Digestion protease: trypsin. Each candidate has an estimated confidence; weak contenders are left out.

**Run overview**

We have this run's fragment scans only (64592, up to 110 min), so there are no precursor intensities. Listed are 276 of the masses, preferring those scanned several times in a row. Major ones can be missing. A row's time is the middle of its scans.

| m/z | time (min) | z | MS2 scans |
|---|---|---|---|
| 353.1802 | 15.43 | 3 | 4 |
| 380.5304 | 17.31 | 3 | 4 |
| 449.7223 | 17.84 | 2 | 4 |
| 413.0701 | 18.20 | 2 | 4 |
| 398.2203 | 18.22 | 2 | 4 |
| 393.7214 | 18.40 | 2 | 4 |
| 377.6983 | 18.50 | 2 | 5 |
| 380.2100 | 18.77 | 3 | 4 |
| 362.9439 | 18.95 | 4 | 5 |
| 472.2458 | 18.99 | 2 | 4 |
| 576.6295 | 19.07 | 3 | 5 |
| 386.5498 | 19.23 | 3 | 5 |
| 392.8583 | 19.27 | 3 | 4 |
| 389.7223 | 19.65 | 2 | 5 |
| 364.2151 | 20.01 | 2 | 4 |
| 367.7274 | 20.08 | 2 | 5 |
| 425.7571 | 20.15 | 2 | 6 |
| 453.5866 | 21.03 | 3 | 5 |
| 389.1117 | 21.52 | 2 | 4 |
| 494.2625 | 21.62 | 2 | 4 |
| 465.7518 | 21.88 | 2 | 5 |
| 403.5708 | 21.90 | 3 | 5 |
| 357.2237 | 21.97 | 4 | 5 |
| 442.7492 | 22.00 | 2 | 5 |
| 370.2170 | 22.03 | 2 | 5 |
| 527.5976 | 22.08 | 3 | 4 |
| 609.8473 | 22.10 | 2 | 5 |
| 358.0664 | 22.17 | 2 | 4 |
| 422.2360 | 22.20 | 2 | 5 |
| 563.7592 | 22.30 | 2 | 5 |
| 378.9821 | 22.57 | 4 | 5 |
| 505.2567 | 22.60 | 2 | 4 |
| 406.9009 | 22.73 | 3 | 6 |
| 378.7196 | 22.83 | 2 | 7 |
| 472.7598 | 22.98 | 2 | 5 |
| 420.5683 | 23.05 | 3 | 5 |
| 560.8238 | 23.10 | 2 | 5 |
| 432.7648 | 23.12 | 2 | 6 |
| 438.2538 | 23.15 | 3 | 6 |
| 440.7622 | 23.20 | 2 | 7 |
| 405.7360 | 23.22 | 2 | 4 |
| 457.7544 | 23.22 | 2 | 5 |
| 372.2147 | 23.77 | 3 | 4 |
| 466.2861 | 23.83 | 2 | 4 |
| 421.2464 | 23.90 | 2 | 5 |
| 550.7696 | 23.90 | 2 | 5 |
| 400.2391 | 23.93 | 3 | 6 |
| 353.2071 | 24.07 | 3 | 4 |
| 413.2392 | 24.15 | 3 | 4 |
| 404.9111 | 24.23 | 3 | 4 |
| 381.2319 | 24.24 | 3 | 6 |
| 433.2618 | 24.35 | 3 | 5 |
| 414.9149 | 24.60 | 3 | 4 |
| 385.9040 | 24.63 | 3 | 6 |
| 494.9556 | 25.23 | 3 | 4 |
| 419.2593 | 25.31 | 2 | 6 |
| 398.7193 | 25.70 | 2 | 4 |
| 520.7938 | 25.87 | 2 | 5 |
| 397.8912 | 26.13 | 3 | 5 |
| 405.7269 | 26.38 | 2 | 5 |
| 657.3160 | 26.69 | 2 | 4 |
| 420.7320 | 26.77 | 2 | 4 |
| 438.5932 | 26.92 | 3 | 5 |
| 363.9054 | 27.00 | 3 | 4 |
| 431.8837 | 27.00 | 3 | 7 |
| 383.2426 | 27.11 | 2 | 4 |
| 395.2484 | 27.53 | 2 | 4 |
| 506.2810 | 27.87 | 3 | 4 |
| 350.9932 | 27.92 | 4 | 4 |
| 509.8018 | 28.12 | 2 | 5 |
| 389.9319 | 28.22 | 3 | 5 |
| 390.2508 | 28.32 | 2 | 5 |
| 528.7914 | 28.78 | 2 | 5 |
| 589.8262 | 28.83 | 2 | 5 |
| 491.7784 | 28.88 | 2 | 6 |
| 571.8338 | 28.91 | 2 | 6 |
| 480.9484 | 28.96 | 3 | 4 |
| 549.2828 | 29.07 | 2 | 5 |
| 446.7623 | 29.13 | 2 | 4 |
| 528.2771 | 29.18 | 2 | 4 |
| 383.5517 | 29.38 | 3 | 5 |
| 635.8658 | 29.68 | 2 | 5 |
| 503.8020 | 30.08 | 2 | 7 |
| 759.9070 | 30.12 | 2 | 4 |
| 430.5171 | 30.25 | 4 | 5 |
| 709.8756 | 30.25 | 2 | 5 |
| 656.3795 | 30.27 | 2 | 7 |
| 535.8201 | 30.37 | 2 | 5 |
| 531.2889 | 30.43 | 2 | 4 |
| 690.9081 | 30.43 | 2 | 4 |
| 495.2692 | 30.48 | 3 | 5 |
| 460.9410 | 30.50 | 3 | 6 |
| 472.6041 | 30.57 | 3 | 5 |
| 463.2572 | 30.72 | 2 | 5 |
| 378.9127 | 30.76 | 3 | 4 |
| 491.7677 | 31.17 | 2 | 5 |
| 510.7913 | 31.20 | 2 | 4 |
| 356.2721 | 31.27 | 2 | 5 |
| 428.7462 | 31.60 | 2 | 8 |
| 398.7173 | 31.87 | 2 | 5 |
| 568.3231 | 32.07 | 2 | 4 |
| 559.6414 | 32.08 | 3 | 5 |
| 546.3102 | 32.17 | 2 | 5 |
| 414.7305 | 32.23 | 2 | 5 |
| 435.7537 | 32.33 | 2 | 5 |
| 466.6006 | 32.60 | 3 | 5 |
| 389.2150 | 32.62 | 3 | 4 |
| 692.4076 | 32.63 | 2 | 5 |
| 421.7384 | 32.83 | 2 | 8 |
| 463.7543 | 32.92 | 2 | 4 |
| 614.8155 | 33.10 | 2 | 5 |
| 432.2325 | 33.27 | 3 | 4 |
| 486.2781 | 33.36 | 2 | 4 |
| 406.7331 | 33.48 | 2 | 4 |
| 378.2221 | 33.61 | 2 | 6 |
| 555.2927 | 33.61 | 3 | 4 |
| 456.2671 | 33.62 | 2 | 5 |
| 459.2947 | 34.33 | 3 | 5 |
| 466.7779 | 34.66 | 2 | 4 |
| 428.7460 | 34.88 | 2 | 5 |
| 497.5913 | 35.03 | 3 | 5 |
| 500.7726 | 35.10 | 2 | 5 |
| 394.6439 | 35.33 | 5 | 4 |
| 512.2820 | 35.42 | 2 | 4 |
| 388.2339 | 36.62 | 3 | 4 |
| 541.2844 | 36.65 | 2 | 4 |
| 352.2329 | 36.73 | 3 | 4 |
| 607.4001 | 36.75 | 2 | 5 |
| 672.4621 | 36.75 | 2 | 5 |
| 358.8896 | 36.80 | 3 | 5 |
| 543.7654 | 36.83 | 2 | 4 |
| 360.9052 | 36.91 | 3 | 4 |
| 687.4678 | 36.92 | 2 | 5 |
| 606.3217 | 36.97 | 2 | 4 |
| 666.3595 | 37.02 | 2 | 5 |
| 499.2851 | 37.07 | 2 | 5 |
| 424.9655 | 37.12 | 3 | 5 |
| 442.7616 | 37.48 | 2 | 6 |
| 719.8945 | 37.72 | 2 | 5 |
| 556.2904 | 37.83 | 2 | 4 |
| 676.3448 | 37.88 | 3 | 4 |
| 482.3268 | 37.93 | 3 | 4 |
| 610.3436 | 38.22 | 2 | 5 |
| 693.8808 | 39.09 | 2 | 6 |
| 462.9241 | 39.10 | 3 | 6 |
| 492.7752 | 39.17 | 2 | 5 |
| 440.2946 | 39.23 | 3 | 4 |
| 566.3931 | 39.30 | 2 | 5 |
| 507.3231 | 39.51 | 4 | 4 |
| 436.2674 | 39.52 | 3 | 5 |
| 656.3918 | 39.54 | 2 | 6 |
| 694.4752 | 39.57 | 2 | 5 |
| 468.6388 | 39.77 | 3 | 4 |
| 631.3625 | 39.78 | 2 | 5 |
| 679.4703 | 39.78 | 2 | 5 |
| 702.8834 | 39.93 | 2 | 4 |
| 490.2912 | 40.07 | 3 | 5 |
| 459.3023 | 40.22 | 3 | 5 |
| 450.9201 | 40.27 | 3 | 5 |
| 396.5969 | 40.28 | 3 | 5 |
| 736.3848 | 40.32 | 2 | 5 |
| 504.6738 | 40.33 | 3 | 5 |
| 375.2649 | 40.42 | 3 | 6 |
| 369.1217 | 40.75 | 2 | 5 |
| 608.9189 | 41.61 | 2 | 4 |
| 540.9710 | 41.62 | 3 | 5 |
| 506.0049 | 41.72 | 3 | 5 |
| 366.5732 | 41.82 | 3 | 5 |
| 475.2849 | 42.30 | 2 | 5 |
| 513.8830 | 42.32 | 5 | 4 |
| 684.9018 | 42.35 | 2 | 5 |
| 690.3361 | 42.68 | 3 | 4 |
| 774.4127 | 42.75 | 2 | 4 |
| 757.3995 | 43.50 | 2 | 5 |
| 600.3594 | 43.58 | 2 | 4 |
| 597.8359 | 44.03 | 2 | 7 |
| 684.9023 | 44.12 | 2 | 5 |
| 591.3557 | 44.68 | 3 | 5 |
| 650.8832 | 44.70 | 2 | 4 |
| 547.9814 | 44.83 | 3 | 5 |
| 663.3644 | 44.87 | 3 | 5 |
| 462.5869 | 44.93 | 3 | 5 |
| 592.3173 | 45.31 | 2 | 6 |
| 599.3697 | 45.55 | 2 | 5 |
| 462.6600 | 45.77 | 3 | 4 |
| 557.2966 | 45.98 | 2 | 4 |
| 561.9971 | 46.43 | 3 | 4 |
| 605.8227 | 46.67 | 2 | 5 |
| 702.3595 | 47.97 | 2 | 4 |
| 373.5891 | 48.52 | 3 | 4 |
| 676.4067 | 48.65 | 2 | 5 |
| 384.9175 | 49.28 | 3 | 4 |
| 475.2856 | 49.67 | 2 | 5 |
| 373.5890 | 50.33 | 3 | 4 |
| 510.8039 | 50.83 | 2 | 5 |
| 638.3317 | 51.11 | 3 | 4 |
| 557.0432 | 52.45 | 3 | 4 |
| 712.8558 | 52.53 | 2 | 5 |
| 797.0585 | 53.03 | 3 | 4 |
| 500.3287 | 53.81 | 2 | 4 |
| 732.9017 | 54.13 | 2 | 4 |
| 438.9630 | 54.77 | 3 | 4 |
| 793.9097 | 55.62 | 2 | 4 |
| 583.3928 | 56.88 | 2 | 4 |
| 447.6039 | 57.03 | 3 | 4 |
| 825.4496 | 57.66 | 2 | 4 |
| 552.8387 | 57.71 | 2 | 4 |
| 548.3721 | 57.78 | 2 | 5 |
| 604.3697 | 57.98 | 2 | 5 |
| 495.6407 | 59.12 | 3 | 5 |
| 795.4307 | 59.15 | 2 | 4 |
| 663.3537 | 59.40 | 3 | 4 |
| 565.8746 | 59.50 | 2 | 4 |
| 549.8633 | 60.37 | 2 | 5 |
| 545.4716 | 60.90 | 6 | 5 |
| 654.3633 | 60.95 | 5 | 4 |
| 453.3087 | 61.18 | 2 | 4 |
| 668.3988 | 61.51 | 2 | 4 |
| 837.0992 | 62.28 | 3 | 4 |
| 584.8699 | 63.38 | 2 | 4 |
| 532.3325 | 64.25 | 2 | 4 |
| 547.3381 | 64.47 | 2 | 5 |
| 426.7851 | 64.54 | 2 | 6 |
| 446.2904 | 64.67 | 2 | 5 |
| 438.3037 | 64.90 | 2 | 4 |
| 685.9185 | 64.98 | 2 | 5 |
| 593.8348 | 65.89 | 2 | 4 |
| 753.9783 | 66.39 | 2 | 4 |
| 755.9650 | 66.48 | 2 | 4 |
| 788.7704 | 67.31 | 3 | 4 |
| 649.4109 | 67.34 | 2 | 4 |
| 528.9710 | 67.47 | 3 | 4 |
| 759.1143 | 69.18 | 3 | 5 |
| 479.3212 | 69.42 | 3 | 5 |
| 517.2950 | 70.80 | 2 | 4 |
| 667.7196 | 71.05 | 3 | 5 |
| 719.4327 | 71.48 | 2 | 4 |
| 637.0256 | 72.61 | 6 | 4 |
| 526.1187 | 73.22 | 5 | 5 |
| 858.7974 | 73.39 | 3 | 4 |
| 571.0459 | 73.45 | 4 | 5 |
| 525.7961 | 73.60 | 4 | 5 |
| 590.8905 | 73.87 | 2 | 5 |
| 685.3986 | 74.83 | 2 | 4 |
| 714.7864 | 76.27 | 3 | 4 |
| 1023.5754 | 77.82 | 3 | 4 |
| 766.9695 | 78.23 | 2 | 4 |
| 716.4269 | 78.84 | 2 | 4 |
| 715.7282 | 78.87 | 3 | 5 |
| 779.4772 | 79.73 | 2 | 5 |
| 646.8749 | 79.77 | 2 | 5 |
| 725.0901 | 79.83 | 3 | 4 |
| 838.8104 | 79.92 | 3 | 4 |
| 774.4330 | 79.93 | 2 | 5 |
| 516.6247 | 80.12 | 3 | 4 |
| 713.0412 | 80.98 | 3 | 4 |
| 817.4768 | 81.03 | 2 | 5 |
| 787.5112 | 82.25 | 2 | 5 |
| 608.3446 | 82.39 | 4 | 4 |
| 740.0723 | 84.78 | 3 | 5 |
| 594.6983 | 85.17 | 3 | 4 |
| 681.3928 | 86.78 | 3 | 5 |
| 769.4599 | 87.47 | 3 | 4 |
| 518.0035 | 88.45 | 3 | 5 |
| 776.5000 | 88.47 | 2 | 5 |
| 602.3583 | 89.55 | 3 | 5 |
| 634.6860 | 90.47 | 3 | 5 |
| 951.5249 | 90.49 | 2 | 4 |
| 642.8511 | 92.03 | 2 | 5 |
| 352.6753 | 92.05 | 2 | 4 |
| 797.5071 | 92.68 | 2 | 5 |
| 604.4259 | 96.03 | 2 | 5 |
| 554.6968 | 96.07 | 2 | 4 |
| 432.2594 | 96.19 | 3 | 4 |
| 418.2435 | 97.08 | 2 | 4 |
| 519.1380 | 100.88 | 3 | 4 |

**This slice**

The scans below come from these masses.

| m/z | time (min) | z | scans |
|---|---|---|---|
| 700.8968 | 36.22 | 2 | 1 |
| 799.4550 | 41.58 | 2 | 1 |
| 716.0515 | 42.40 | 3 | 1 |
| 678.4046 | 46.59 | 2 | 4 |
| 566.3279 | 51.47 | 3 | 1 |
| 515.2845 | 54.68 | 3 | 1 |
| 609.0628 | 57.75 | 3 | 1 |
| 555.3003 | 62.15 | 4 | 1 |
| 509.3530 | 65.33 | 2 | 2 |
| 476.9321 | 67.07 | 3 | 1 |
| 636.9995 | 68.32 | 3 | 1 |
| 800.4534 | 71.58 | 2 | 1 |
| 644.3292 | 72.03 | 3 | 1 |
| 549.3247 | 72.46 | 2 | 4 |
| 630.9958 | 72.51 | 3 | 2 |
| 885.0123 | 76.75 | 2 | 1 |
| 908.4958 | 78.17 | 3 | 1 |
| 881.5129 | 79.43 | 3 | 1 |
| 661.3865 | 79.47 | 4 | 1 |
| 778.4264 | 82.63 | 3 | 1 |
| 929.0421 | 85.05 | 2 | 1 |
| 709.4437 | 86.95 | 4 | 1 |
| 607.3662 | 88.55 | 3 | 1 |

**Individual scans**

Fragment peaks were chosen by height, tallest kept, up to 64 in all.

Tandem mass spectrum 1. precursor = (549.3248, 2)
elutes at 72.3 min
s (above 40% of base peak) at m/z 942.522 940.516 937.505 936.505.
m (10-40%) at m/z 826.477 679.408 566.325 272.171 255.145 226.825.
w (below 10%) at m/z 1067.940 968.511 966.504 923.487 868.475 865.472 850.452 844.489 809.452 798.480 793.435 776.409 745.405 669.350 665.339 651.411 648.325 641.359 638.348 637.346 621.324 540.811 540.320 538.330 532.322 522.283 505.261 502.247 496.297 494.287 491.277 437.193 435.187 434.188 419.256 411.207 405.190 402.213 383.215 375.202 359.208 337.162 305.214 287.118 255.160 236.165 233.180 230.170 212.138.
Potential peptides: no confident match

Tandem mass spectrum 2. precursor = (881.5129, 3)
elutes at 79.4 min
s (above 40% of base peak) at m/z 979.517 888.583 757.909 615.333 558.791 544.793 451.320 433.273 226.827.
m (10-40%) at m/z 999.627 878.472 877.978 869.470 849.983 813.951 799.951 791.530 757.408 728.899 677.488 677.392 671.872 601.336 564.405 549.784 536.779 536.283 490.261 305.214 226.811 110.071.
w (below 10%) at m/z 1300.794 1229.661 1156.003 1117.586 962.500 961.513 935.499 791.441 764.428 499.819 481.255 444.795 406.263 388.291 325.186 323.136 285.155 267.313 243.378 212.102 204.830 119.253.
Potential peptides:
1) (+304.21)-QPFSNTHLINGIQPNLLK(+304.21)	secure, 99%
Annotated peaks:
m/z 110.07: immonium H
m/z 212.10: internal-PN
m/z 285.16: internal-ING
m/z 305.21: tag ion
m/z 325.19: internal-PNL
m/z 433.27: b1
m/z 444.80: y5(2+)
m/z 451.32: y1
m/z 549.78: b7-H2O(2+)
m/z 558.79: b7(2+)
m/z 564.41: y2
m/z 615.33: b8(2+)
m/z 671.87: b9(2+)
m/z 677.39: b3
m/z 677.49: y3
m/z 728.90: b10(2+)
m/z 757.41: b11(2+)
m/z 757.91: b11(2+) iso1
m/z 764.43: b4
m/z 791.53: y4
m/z 813.95: b12(2+)
m/z 869.47: b13-NH3(2+)
m/z 877.98: b13(2+)
m/z 878.47: b5
m/z 888.58: y5
m/z 961.51: b6-H2O
m/z 979.52: b6
m/z 1229.66: b8
m/z 1300.79: y9

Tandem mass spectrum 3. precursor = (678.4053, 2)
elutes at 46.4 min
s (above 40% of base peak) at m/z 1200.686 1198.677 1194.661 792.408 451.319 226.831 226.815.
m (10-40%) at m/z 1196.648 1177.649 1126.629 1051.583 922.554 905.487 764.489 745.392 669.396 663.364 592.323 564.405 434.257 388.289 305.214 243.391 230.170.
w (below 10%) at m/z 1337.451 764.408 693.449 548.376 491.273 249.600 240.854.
Potential peptides:
1) (+304.21)-EGTAELK(+304.21)	secure, 99%
Annotated peaks:
m/z 305.21: tag ion
m/z 434.26: b1
m/z 451.32: y1
m/z 491.27: b2
m/z 564.41: y2
m/z 592.32: b3
m/z 663.36: b4
m/z 669.40: precursor-H2O(2+)
m/z 693.45: y3
m/z 764.41: a5
m/z 764.49: y4
m/z 792.41: b5
m/z 905.49: b6
m/z 922.55: y6

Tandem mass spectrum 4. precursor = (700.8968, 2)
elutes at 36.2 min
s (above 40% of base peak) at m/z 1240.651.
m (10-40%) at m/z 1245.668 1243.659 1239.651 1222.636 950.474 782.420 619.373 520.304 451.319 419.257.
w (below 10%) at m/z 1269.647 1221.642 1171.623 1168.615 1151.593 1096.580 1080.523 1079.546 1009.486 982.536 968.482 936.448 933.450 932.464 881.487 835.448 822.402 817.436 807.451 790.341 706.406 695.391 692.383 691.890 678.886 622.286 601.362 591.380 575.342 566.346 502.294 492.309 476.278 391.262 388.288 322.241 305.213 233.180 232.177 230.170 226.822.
Potential peptides:
1) (+304.21)-NTVSEDK(+304.21)	secure, 99%
Annotated peaks:
m/z 305.21: tag ion
m/z 391.26: a1
m/z 419.26: b1
m/z 451.32: y1
m/z 492.31: a2
m/z 502.29: b2-H2O
m/z 520.30: b2
m/z 566.35: y2
m/z 591.38: a3
m/z 601.36: b3-H2O
m/z 619.37: b3
m/z 691.89: precursor-H2O(2+)
m/z 692.38: precursor-NH3(2+)
m/z 695.39: y3
m/z 706.41: b4
m/z 782.42: y4
m/z 807.45: a5
m/z 817.44: b5-H2O
m/z 835.45: b5
m/z 881.49: y5
m/z 932.46: b6-H2O
m/z 933.45: b6-NH3
m/z 950.47: b6
m/z 982.54: y6

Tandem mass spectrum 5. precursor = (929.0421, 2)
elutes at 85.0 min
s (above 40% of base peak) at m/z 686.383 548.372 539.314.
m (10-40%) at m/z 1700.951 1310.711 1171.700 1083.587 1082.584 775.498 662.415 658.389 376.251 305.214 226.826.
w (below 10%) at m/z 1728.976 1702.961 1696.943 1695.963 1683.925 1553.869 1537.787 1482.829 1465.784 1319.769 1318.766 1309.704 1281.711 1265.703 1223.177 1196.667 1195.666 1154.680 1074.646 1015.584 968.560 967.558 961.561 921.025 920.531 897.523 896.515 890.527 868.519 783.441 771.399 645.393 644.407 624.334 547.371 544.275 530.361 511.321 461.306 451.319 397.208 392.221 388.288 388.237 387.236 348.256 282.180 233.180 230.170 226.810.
Potential peptides:
1) (+304.21)-AYFPLADLNPK(+304.21)	secure, 99%
Annotated peaks:
m/z 282.18: internal-PLA
m/z 305.21: tag ion
m/z 348.26: a1
m/z 376.25: b1
m/z 397.21: internal-PLAD
m/z 451.32: y1
m/z 511.32: a2
m/z 530.36: y2-H2O
m/z 539.31: b2
m/z 548.37: y2
m/z 624.33: internal-PLADLN
m/z 644.41: y3-H2O
m/z 645.39: y3-NH3
m/z 658.39: a3
m/z 662.42: y3
m/z 686.38: b3
m/z 775.50: y4
m/z 783.44: b4
m/z 868.52: a5
m/z 890.53: y5
m/z 896.52: b5
m/z 897.52: b5 iso1
m/z 920.53: precursor-NH3(2+)
m/z 921.03: precursor-NH3(2+) iso1
m/z 961.56: y6
m/z 967.56: b6
m/z 968.56: b6 iso1
m/z 1074.65: y7
m/z 1082.58: b7
m/z 1083.59: b7 iso1
m/z 1154.68: y8-NH3
m/z 1171.70: y8
m/z 1195.67: b8
m/z 1281.71: a9
m/z 1309.70: b9
m/z 1318.77: y9

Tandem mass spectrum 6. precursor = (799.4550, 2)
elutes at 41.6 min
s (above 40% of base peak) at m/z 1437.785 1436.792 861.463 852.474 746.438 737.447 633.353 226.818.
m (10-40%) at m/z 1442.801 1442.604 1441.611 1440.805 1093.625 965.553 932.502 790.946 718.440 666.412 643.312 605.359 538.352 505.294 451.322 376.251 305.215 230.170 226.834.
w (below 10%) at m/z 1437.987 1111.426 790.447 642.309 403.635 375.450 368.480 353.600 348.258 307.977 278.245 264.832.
Potential peptides:
1) (+304.21)-AEQIN(+0.98)AQSK(+304.21)	secure, 99%
Annotated peaks:
m/z 305.22: tag ion
m/z 348.26: a1
m/z 376.25: b1
m/z 451.32: y1
m/z 505.29: b2
m/z 538.35: y2
m/z 605.36: a3
m/z 633.35: b3
m/z 666.41: y3
m/z 718.44: a4
m/z 737.45: y4
m/z 746.44: b4
m/z 790.45: precursor-H2O(2+)
m/z 790.95: precursor-NH3(2+)
m/z 852.47: y5
m/z 861.46: b5
m/z 932.50: b6
m/z 965.55: y6
m/z 1093.63: y7

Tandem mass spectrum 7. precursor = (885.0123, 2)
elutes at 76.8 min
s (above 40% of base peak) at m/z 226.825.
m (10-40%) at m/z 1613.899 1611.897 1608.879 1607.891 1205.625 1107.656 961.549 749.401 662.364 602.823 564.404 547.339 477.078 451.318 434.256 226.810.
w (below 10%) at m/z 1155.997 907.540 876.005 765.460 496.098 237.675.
Potential peptides:
1) (+304.21)-ELN(+0.98)SIVEDLK(+304.21)	secure, 99%
Annotated peaks:
m/z 434.26: b1
m/z 451.32: y1
m/z 547.34: b2
m/z 564.40: y2
m/z 662.36: b3
m/z 749.40: b4
m/z 876.01: precursor-H2O(2+)
m/z 907.54: y5
m/z 961.55: b6
m/z 1107.66: y7
m/z 1205.63: b8

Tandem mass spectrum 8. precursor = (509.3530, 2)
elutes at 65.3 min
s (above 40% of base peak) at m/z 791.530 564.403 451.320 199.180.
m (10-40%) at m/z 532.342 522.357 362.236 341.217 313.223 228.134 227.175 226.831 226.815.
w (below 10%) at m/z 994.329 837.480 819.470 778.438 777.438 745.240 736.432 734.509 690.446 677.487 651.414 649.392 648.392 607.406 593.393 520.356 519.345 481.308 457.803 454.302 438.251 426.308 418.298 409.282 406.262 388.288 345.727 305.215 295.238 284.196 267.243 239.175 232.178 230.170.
Potential peptides:
1) LIGGLIK(+304.21)	probable, 85%
2) ILGGLLK(+304.21)	outside chance, 10%
Annotated peaks, assuming the first:
m/z 199.18: a2
m/z 227.18: b2
m/z 228.13: internal-IGG
m/z 284.20: b3
m/z 305.22: tag ion
m/z 313.22: a4
m/z 341.22: b4
m/z 426.31: a5
m/z 451.32: y1
m/z 454.30: b5
m/z 564.40: y2
m/z 677.49: y3
m/z 734.51: y4
m/z 791.53: y5

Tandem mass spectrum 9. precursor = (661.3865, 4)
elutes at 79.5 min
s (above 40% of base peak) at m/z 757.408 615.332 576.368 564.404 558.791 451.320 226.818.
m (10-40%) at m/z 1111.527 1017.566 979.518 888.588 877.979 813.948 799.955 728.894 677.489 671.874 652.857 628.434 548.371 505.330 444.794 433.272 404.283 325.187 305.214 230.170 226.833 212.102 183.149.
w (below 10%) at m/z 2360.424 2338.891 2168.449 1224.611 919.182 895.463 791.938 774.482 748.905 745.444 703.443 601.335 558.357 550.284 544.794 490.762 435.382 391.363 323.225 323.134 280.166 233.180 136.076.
Same neutral mass as scan 2, in a different charge state and at about the same time. The peaks in common include that scan's b11(2+), b12(2+), b13(2+), y1, y2, y3, y5 and y5(2+).
Potential peptides:
1) (+304.21)-QPFSNTHLINGIQPNLLK(+304.21)	secure, 99%
Annotated peaks:
m/z 212.10: internal-PN
m/z 305.21: tag ion
m/z 325.19: internal-PNL
m/z 433.27: b1
m/z 444.79: y5(2+)
m/z 451.32: y1
m/z 550.28: b7-NH3(2+)
m/z 558.79: b7(2+)
m/z 564.40: y2
m/z 615.33: b8(2+)
m/z 671.87: b9(2+)
m/z 677.49: y3
m/z 728.89: b10(2+)
m/z 757.41: b11(2+)
m/z 813.95: b12(2+)
m/z 877.98: b13(2+)
m/z 888.59: y5
m/z 979.52: b6

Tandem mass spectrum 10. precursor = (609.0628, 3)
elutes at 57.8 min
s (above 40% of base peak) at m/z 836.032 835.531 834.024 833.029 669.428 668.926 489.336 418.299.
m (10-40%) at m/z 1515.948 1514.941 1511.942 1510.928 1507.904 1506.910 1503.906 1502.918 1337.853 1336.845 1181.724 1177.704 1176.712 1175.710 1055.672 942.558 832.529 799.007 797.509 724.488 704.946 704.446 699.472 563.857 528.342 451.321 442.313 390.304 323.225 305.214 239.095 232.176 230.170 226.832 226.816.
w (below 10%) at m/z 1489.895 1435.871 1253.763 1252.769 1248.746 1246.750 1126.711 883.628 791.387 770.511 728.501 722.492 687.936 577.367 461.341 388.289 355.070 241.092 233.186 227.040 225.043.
Potential peptides:
1) (+304.21)-LAPIAGDK(+304.21)K(+304.21)	secure, 99%
Annotated peaks:
m/z 305.21: tag ion
m/z 390.30: a1
m/z 418.30: b1
m/z 442.31: y2(2+)
m/z 451.32: y1
m/z 461.34: a2
m/z 489.34: b2
m/z 528.34: y4(2+)
m/z 563.86: y5(2+)
m/z 668.93: y7(2+)
m/z 669.43: y7(2+) iso1
m/z 687.94: b8(2+)
m/z 699.47: b4
m/z 704.45: y8(2+)
m/z 704.95: y8(2+) iso1
m/z 770.51: b5
m/z 883.63: y2
m/z 942.56: b7
m/z 1055.67: y4
m/z 1126.71: y5
m/z 1336.85: y7
m/z 1337.85: y7 iso1

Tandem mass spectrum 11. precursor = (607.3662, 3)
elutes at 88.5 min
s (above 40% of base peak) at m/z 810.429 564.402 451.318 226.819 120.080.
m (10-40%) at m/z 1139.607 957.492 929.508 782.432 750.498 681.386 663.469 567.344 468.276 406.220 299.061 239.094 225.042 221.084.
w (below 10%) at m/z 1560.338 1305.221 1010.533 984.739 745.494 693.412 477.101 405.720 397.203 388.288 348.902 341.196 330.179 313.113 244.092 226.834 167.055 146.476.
Potential peptides:
1) (+304.21)-YVNEFISVLK(+304.21)	uncertain, 50%
2) (+304.21)-YVNEFISVIK(+304.21)	uncertain, 50%
Annotated peaks, assuming the first:
m/z 120.08: immonium F
m/z 244.09: internal-NE
m/z 451.32: y1
m/z 468.28: b1
m/z 564.40: y2
m/z 567.34: b2
m/z 663.47: y3
m/z 681.39: b3
m/z 750.50: y4
m/z 782.43: a4
m/z 810.43: b4
m/z 957.49: b5
m/z 1139.61: b7-H2O

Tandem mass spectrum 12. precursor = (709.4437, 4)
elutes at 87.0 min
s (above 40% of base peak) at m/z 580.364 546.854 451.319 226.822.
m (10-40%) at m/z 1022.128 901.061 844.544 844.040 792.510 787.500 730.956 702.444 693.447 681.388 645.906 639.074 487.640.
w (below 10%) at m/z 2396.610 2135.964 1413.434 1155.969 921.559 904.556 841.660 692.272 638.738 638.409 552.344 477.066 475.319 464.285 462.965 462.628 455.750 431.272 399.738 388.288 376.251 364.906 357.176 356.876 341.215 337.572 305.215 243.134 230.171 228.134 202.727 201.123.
Potential peptides:
1) (+304.21)-AVQGK(+304.21)PTIGLLNLEVLEK(+304.21)	secure, 99%
Annotated peaks:
m/z 228.13: internal-VQ
m/z 243.13: internal-LE
m/z 305.22: tag ion
m/z 357.18: internal-NLE
m/z 376.25: b1
m/z 451.32: y1
m/z 475.32: b2
m/z 546.85: b5(2+)
m/z 580.36: y2
m/z 645.91: b7(2+)
m/z 693.45: y3
m/z 702.44: b8(2+)
m/z 730.96: b9(2+)
m/z 787.50: b10(2+)
m/z 792.51: y4
m/z 844.04: b11(2+)
m/z 844.54: b11(2+) iso1
m/z 901.06: b12(2+)
m/z 921.56: y5
m/z 1022.13: b14(2+)

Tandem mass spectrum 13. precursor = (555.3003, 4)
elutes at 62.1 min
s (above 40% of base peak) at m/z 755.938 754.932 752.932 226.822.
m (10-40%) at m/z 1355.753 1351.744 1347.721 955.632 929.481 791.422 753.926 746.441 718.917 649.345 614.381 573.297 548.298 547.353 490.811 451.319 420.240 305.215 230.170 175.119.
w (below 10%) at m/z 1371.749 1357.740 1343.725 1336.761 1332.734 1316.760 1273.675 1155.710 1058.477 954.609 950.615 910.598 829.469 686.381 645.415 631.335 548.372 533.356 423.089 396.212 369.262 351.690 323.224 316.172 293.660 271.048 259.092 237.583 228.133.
Potential peptides:
1) (+304.21)-DQTAALEEVQSQYK(+304.21)	probable, 90%
Annotated peaks:
m/z 305.22: tag ion
m/z 420.24: b1
m/z 451.32: y1
m/z 548.30: b2
m/z 614.38: y2
m/z 631.34: b3-H2O
m/z 649.35: b3
m/z 791.42: b5
m/z 829.47: y4

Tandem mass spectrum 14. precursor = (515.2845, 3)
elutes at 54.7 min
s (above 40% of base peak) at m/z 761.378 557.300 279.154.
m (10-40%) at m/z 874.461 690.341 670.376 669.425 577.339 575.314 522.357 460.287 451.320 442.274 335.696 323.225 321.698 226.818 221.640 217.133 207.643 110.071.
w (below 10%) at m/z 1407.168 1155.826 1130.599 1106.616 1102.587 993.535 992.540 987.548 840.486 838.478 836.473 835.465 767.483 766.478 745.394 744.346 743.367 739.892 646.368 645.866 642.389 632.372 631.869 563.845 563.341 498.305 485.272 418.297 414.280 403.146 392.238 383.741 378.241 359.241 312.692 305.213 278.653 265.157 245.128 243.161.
Potential peptides:
1) (+304.21)-HDLLADDTALR	secure, 99%
Annotated peaks:
m/z 110.07: immonium H
m/z 221.64: b1(2+)
m/z 279.15: b2(2+)
m/z 305.21: tag ion
m/z 335.70: b3(2+)
m/z 359.24: y3
m/z 392.24: b4(2+)
m/z 403.15: internal-ADDT
m/z 414.28: a1
m/z 442.27: b1
m/z 460.29: y4
m/z 485.27: b6(2+)
m/z 557.30: b2
m/z 575.31: y5
m/z 642.39: a3
m/z 690.34: y6
m/z 743.37: y7-H2O
m/z 744.35: y7-NH3
m/z 761.38: y7
m/z 874.46: y8
m/z 987.55: y9

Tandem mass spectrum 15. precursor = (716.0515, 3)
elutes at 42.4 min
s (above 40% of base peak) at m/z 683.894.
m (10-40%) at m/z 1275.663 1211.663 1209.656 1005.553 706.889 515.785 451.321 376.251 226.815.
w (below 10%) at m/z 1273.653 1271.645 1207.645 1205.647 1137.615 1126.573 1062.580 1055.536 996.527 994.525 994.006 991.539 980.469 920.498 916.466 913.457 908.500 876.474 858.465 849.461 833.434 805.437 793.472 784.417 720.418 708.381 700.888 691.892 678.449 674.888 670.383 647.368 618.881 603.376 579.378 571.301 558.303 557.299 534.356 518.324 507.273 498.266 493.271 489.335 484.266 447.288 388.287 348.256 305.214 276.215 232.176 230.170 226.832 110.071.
Potential peptides:
1) (+304.21)-ALNEGSHQPDDVQK(+304.21)	secure, 99%
Annotated peaks:
m/z 110.07: immonium H
m/z 305.21: tag ion
m/z 348.26: a1
m/z 376.25: b1
m/z 451.32: y1
m/z 489.34: b2
m/z 498.27: b7-H2O(2+)
m/z 507.27: b7(2+)
m/z 558.30: y7-H2O(2+)
m/z 571.30: b8(2+)
m/z 579.38: y2
m/z 603.38: b3
m/z 678.45: y3
m/z 793.47: y4
m/z 858.47: b6-H2O
m/z 876.47: b6
m/z 908.50: y5
m/z 1005.55: y6
Looks chimeric with: (+304.21)-AAAEGEM(+15.99)K(+304.21), 2+, precursor 715.89. Ions: b2 447.29, b3 518.32, b4 647.37, y4 784.42, b6 833.43, y5 913.46, b7 980.47, y7 1055.54

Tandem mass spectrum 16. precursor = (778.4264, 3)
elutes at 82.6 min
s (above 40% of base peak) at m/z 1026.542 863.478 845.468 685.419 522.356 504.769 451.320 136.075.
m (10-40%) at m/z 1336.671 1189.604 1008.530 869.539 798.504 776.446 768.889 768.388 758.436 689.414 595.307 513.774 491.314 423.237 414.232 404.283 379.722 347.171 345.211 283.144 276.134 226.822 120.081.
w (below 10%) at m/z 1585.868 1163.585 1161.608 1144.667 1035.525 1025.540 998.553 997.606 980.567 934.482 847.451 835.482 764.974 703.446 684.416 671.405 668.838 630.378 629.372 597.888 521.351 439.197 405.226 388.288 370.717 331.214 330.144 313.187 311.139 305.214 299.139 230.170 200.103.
Potential peptides:
1) (+304.21)-VSPTSSYYFQALYAK(+304.21)	secure, 99%
Annotated peaks:
m/z 120.08: immonium F
m/z 136.08: immonium Y
m/z 200.10: internal-QA
m/z 276.13: internal-FQ
m/z 283.14: internal-YF-CO
m/z 305.21: tag ion
m/z 311.14: internal-YF
m/z 313.19: internal-QAL
m/z 347.17: internal-FQA
m/z 404.28: b1
m/z 439.20: internal-YFQ
m/z 451.32: y1
m/z 491.31: b2
m/z 522.36: y2
m/z 671.41: b4-H2O
m/z 685.42: y3
m/z 689.41: b4
m/z 758.44: b5-H2O
m/z 776.45: b5
m/z 798.50: y4
m/z 835.48: a6
m/z 845.47: b6-H2O
m/z 863.48: b6
m/z 869.54: y5
m/z 980.57: y6-NH3
m/z 997.61: y6
m/z 998.55: a7
m/z 1008.53: b7-H2O
m/z 1026.54: b7
m/z 1144.67: y7
m/z 1161.61: a8
m/z 1189.60: b8
m/z 1336.67: b9
Looks chimeric with: (+304.21)-LPDQPLAGK(+304.21)PVLIQTSSMGVIGGAR, 4+, precursor 779.20. Ions: y7 629.37, b3 630.38, y10 934.48, y11 1035.53, y12 1163.59, y16 1585.87

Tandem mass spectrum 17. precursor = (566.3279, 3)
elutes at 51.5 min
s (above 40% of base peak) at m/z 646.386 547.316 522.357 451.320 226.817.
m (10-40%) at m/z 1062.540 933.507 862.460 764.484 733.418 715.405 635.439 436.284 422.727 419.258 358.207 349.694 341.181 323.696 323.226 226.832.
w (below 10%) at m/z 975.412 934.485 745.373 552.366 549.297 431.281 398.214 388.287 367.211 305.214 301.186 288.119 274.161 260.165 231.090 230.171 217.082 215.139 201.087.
Potential peptides:
1) (+304.21)-NQVSEAELAK(+304.21)	secure, 99%
Annotated peaks:
m/z 201.09: internal-EA
m/z 217.08: internal-SE
m/z 288.12: internal-SEA
m/z 305.21: tag ion
m/z 419.26: b1
m/z 451.32: y1
m/z 522.36: y2
m/z 547.32: b2
m/z 635.44: y3
m/z 646.39: b3
m/z 715.41: b4-H2O
m/z 733.42: b4
m/z 764.48: y4
m/z 862.46: b5
m/z 1062.54: b7

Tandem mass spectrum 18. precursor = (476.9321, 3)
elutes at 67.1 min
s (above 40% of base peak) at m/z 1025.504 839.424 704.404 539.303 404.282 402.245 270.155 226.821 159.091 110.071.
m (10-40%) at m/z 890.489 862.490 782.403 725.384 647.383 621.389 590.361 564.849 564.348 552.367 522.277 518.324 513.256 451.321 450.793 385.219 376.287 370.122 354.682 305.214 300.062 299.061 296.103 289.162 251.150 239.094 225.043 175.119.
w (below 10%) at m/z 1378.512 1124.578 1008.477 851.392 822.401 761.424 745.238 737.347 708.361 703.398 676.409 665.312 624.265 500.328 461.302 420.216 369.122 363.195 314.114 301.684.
Potential peptides:
1) (+304.21)-VWGGWHLNR	secure, 99%
Annotated peaks:
m/z 110.07: immonium H
m/z 159.09: immonium W
m/z 175.12: y1
m/z 251.15: internal-HL
m/z 270.16: y4(2+)
m/z 289.16: y2
m/z 305.21: tag ion
m/z 354.68: y5-NH3(2+)
m/z 363.20: y5(2+)
m/z 376.29: a1
m/z 385.22: y3-NH3
m/z 402.25: y3
m/z 404.28: b1
m/z 420.22: y7(2+)
m/z 513.26: y8(2+)
m/z 522.28: y4-NH3
m/z 539.30: y4
m/z 590.36: b2
m/z 647.38: b3
m/z 676.41: a4
m/z 704.40: b4
m/z 708.36: y5-NH3
m/z 725.38: y5
m/z 782.40: y6
m/z 822.40: y7-NH3
m/z 839.42: y7
m/z 862.49: a5
m/z 890.49: b5
m/z 1008.48: y8-NH3
m/z 1025.50: y8

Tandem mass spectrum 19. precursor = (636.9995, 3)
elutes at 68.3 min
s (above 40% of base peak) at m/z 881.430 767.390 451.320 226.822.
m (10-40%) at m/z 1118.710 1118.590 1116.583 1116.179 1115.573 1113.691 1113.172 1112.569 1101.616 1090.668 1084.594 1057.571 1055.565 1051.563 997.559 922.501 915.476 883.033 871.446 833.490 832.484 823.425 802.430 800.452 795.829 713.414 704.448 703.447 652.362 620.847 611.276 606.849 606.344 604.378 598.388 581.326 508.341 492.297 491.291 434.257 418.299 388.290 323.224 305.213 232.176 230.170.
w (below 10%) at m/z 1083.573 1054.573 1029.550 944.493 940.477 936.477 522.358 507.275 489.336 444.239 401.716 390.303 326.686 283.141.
Potential peptides:
1) (+304.21)-EFADNLDSDFK(+304.21)	secure, 99%
Annotated peaks:
m/z 305.21: tag ion
m/z 434.26: b1
m/z 451.32: y1
m/z 581.33: b2
m/z 598.39: y2
m/z 652.36: b3
m/z 713.41: y3
m/z 767.39: b4
m/z 800.45: y4
m/z 881.43: b5
m/z 915.48: y5

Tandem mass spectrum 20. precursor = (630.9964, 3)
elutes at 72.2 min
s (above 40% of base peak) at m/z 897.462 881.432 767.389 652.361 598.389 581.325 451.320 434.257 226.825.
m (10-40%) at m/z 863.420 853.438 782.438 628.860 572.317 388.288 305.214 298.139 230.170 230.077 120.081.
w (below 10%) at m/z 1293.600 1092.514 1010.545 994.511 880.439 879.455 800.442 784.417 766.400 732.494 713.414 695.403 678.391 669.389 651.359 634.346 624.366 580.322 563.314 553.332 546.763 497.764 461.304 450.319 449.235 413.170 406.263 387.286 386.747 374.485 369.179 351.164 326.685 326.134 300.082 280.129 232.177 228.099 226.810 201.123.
Potential peptides: no reliable match

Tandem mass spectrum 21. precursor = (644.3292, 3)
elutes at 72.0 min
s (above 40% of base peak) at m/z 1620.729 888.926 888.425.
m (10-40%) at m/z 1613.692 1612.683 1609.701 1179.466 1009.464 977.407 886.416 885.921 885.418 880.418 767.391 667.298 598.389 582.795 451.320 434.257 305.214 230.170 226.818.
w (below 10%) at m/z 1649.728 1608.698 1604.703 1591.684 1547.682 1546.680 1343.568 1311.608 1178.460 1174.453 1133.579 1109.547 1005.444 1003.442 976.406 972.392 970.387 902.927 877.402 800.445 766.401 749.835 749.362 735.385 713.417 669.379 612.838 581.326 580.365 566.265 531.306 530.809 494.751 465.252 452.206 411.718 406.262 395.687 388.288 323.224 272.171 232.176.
Relative to scan 19, this peptide measures about 21.99 Da heavier. Shared peaks include scan 19's b1, b2, b4, y1, y2, y3 and y4.
Potential peptides:
1) (+304.21)-EFADNLDSDFK(+304.21) with a sodium ion in place of a proton (+21.982 Da) (unlocalised)	probable, 90%
Annotated peaks:
m/z 305.21: tag ion
m/z 406.26: a1
m/z 434.26: b1
m/z 451.32: y1
m/z 581.33: b2
m/z 582.80: y7(2+)
m/z 598.39: y2
m/z 713.42: y3
m/z 749.36: y10(2+)
m/z 767.39: b4
m/z 800.45: y4

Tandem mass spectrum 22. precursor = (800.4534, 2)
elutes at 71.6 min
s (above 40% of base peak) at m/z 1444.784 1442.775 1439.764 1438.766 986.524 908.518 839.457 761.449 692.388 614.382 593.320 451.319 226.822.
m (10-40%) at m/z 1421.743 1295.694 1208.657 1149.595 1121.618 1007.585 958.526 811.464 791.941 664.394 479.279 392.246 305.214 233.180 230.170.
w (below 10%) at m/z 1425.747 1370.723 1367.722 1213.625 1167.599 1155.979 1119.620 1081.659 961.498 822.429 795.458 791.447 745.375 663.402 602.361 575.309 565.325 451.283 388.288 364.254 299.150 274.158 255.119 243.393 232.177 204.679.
Potential peptides:
1) (+304.21)-SSNVFFYK(+304.21)	secure, 99%
Annotated peaks:
m/z 305.21: tag ion
m/z 364.25: a1
m/z 392.25: b1
m/z 451.28: a2
m/z 451.32: y1
m/z 479.28: b2
m/z 565.33: a3
m/z 575.31: b3-H2O
m/z 593.32: b3
m/z 614.38: y2
m/z 664.39: a4
m/z 692.39: b4
m/z 761.45: y3
m/z 791.45: precursor-H2O(2+)
m/z 791.94: precursor-NH3(2+)
m/z 811.46: a5
m/z 822.43: b5-NH3
m/z 839.46: b5
m/z 908.52: y4
m/z 958.53: a6
m/z 986.52: b6
m/z 1007.59: y5
m/z 1149.60: b7
m/z 1208.66: y7

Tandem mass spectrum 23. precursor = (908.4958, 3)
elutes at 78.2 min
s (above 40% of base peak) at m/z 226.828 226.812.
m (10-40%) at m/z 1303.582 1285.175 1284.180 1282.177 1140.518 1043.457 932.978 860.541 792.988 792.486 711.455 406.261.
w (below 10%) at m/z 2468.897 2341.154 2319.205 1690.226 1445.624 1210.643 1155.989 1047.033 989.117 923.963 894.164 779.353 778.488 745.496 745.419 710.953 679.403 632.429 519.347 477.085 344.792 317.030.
Potential peptides:
1) (+304.21)-TLLLDQK(+304.21)YPYTSMGPMTR	probable, 90%
Annotated peaks:
m/z 406.26: b1
m/z 519.35: b2
m/z 632.43: b3
m/z 710.95: b7(2+)
m/z 711.46: b7(2+) iso1
m/z 779.35: y7
m/z 792.49: b8(2+)
m/z 792.99: b8(2+) iso1
m/z 860.54: b5
m/z 923.96: y13-NH3(2+)
m/z 1043.46: y9
m/z 1140.52: y10
m/z 1303.58: y11

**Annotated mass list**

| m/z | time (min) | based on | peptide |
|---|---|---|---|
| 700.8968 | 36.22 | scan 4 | (+304.21)-NTVSEDK(+304.21) |
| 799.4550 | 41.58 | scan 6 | (+304.21)-AEQIN(+0.98)AQSK(+304.21) |
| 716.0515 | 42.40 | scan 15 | (+304.21)-ALNEGSHQPDDVQK(+304.21) |
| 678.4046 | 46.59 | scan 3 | (+304.21)-EGTAELK(+304.21) |
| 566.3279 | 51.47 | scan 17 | (+304.21)-NQVSEAELAK(+304.21) |
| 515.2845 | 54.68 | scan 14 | (+304.21)-HDLLADDTALR |
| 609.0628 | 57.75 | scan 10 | (+304.21)-LAPIAGDK(+304.21)K(+304.21) |
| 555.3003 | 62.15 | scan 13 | (+304.21)-DQTAALEEVQSQYK(+304.21) |
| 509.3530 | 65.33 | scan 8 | LIGGLIK(+304.21) |
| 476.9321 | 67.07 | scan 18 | (+304.21)-VWGGWHLNR |
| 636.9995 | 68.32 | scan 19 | (+304.21)-EFADNLDSDFK(+304.21) |
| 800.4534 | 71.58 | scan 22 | (+304.21)-SSNVFFYK(+304.21) |
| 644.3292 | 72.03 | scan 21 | (+304.21)-EFADNLDSDFK(+304.21) with a sodium ion in place of a proton (+21.982 Da); the site is not settled |
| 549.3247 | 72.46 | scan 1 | not assigned |
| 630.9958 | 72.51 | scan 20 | not assigned |
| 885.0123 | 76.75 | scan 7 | (+304.21)-ELN(+0.98)SIVEDLK(+304.21) |
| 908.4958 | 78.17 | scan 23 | (+304.21)-TLLLDQK(+304.21)YPYTSMGPMTR |
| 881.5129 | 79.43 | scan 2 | (+304.21)-QPFSNTHLINGIQPNLLK(+304.21) |
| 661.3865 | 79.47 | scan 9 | (+304.21)-QPFSNTHLINGIQPNLLK(+304.21) |
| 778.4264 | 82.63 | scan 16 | (+304.21)-VSPTSSYYFQALYAK(+304.21) |
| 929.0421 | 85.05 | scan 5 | (+304.21)-AYFPLADLNPK(+304.21) |
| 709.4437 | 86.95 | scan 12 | (+304.21)-AVQGK(+304.21)PTIGLLNLEVLEK(+304.21) |
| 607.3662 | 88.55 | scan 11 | (+304.21)-YVNEFISVLK(+304.21) (I or L uncertain) |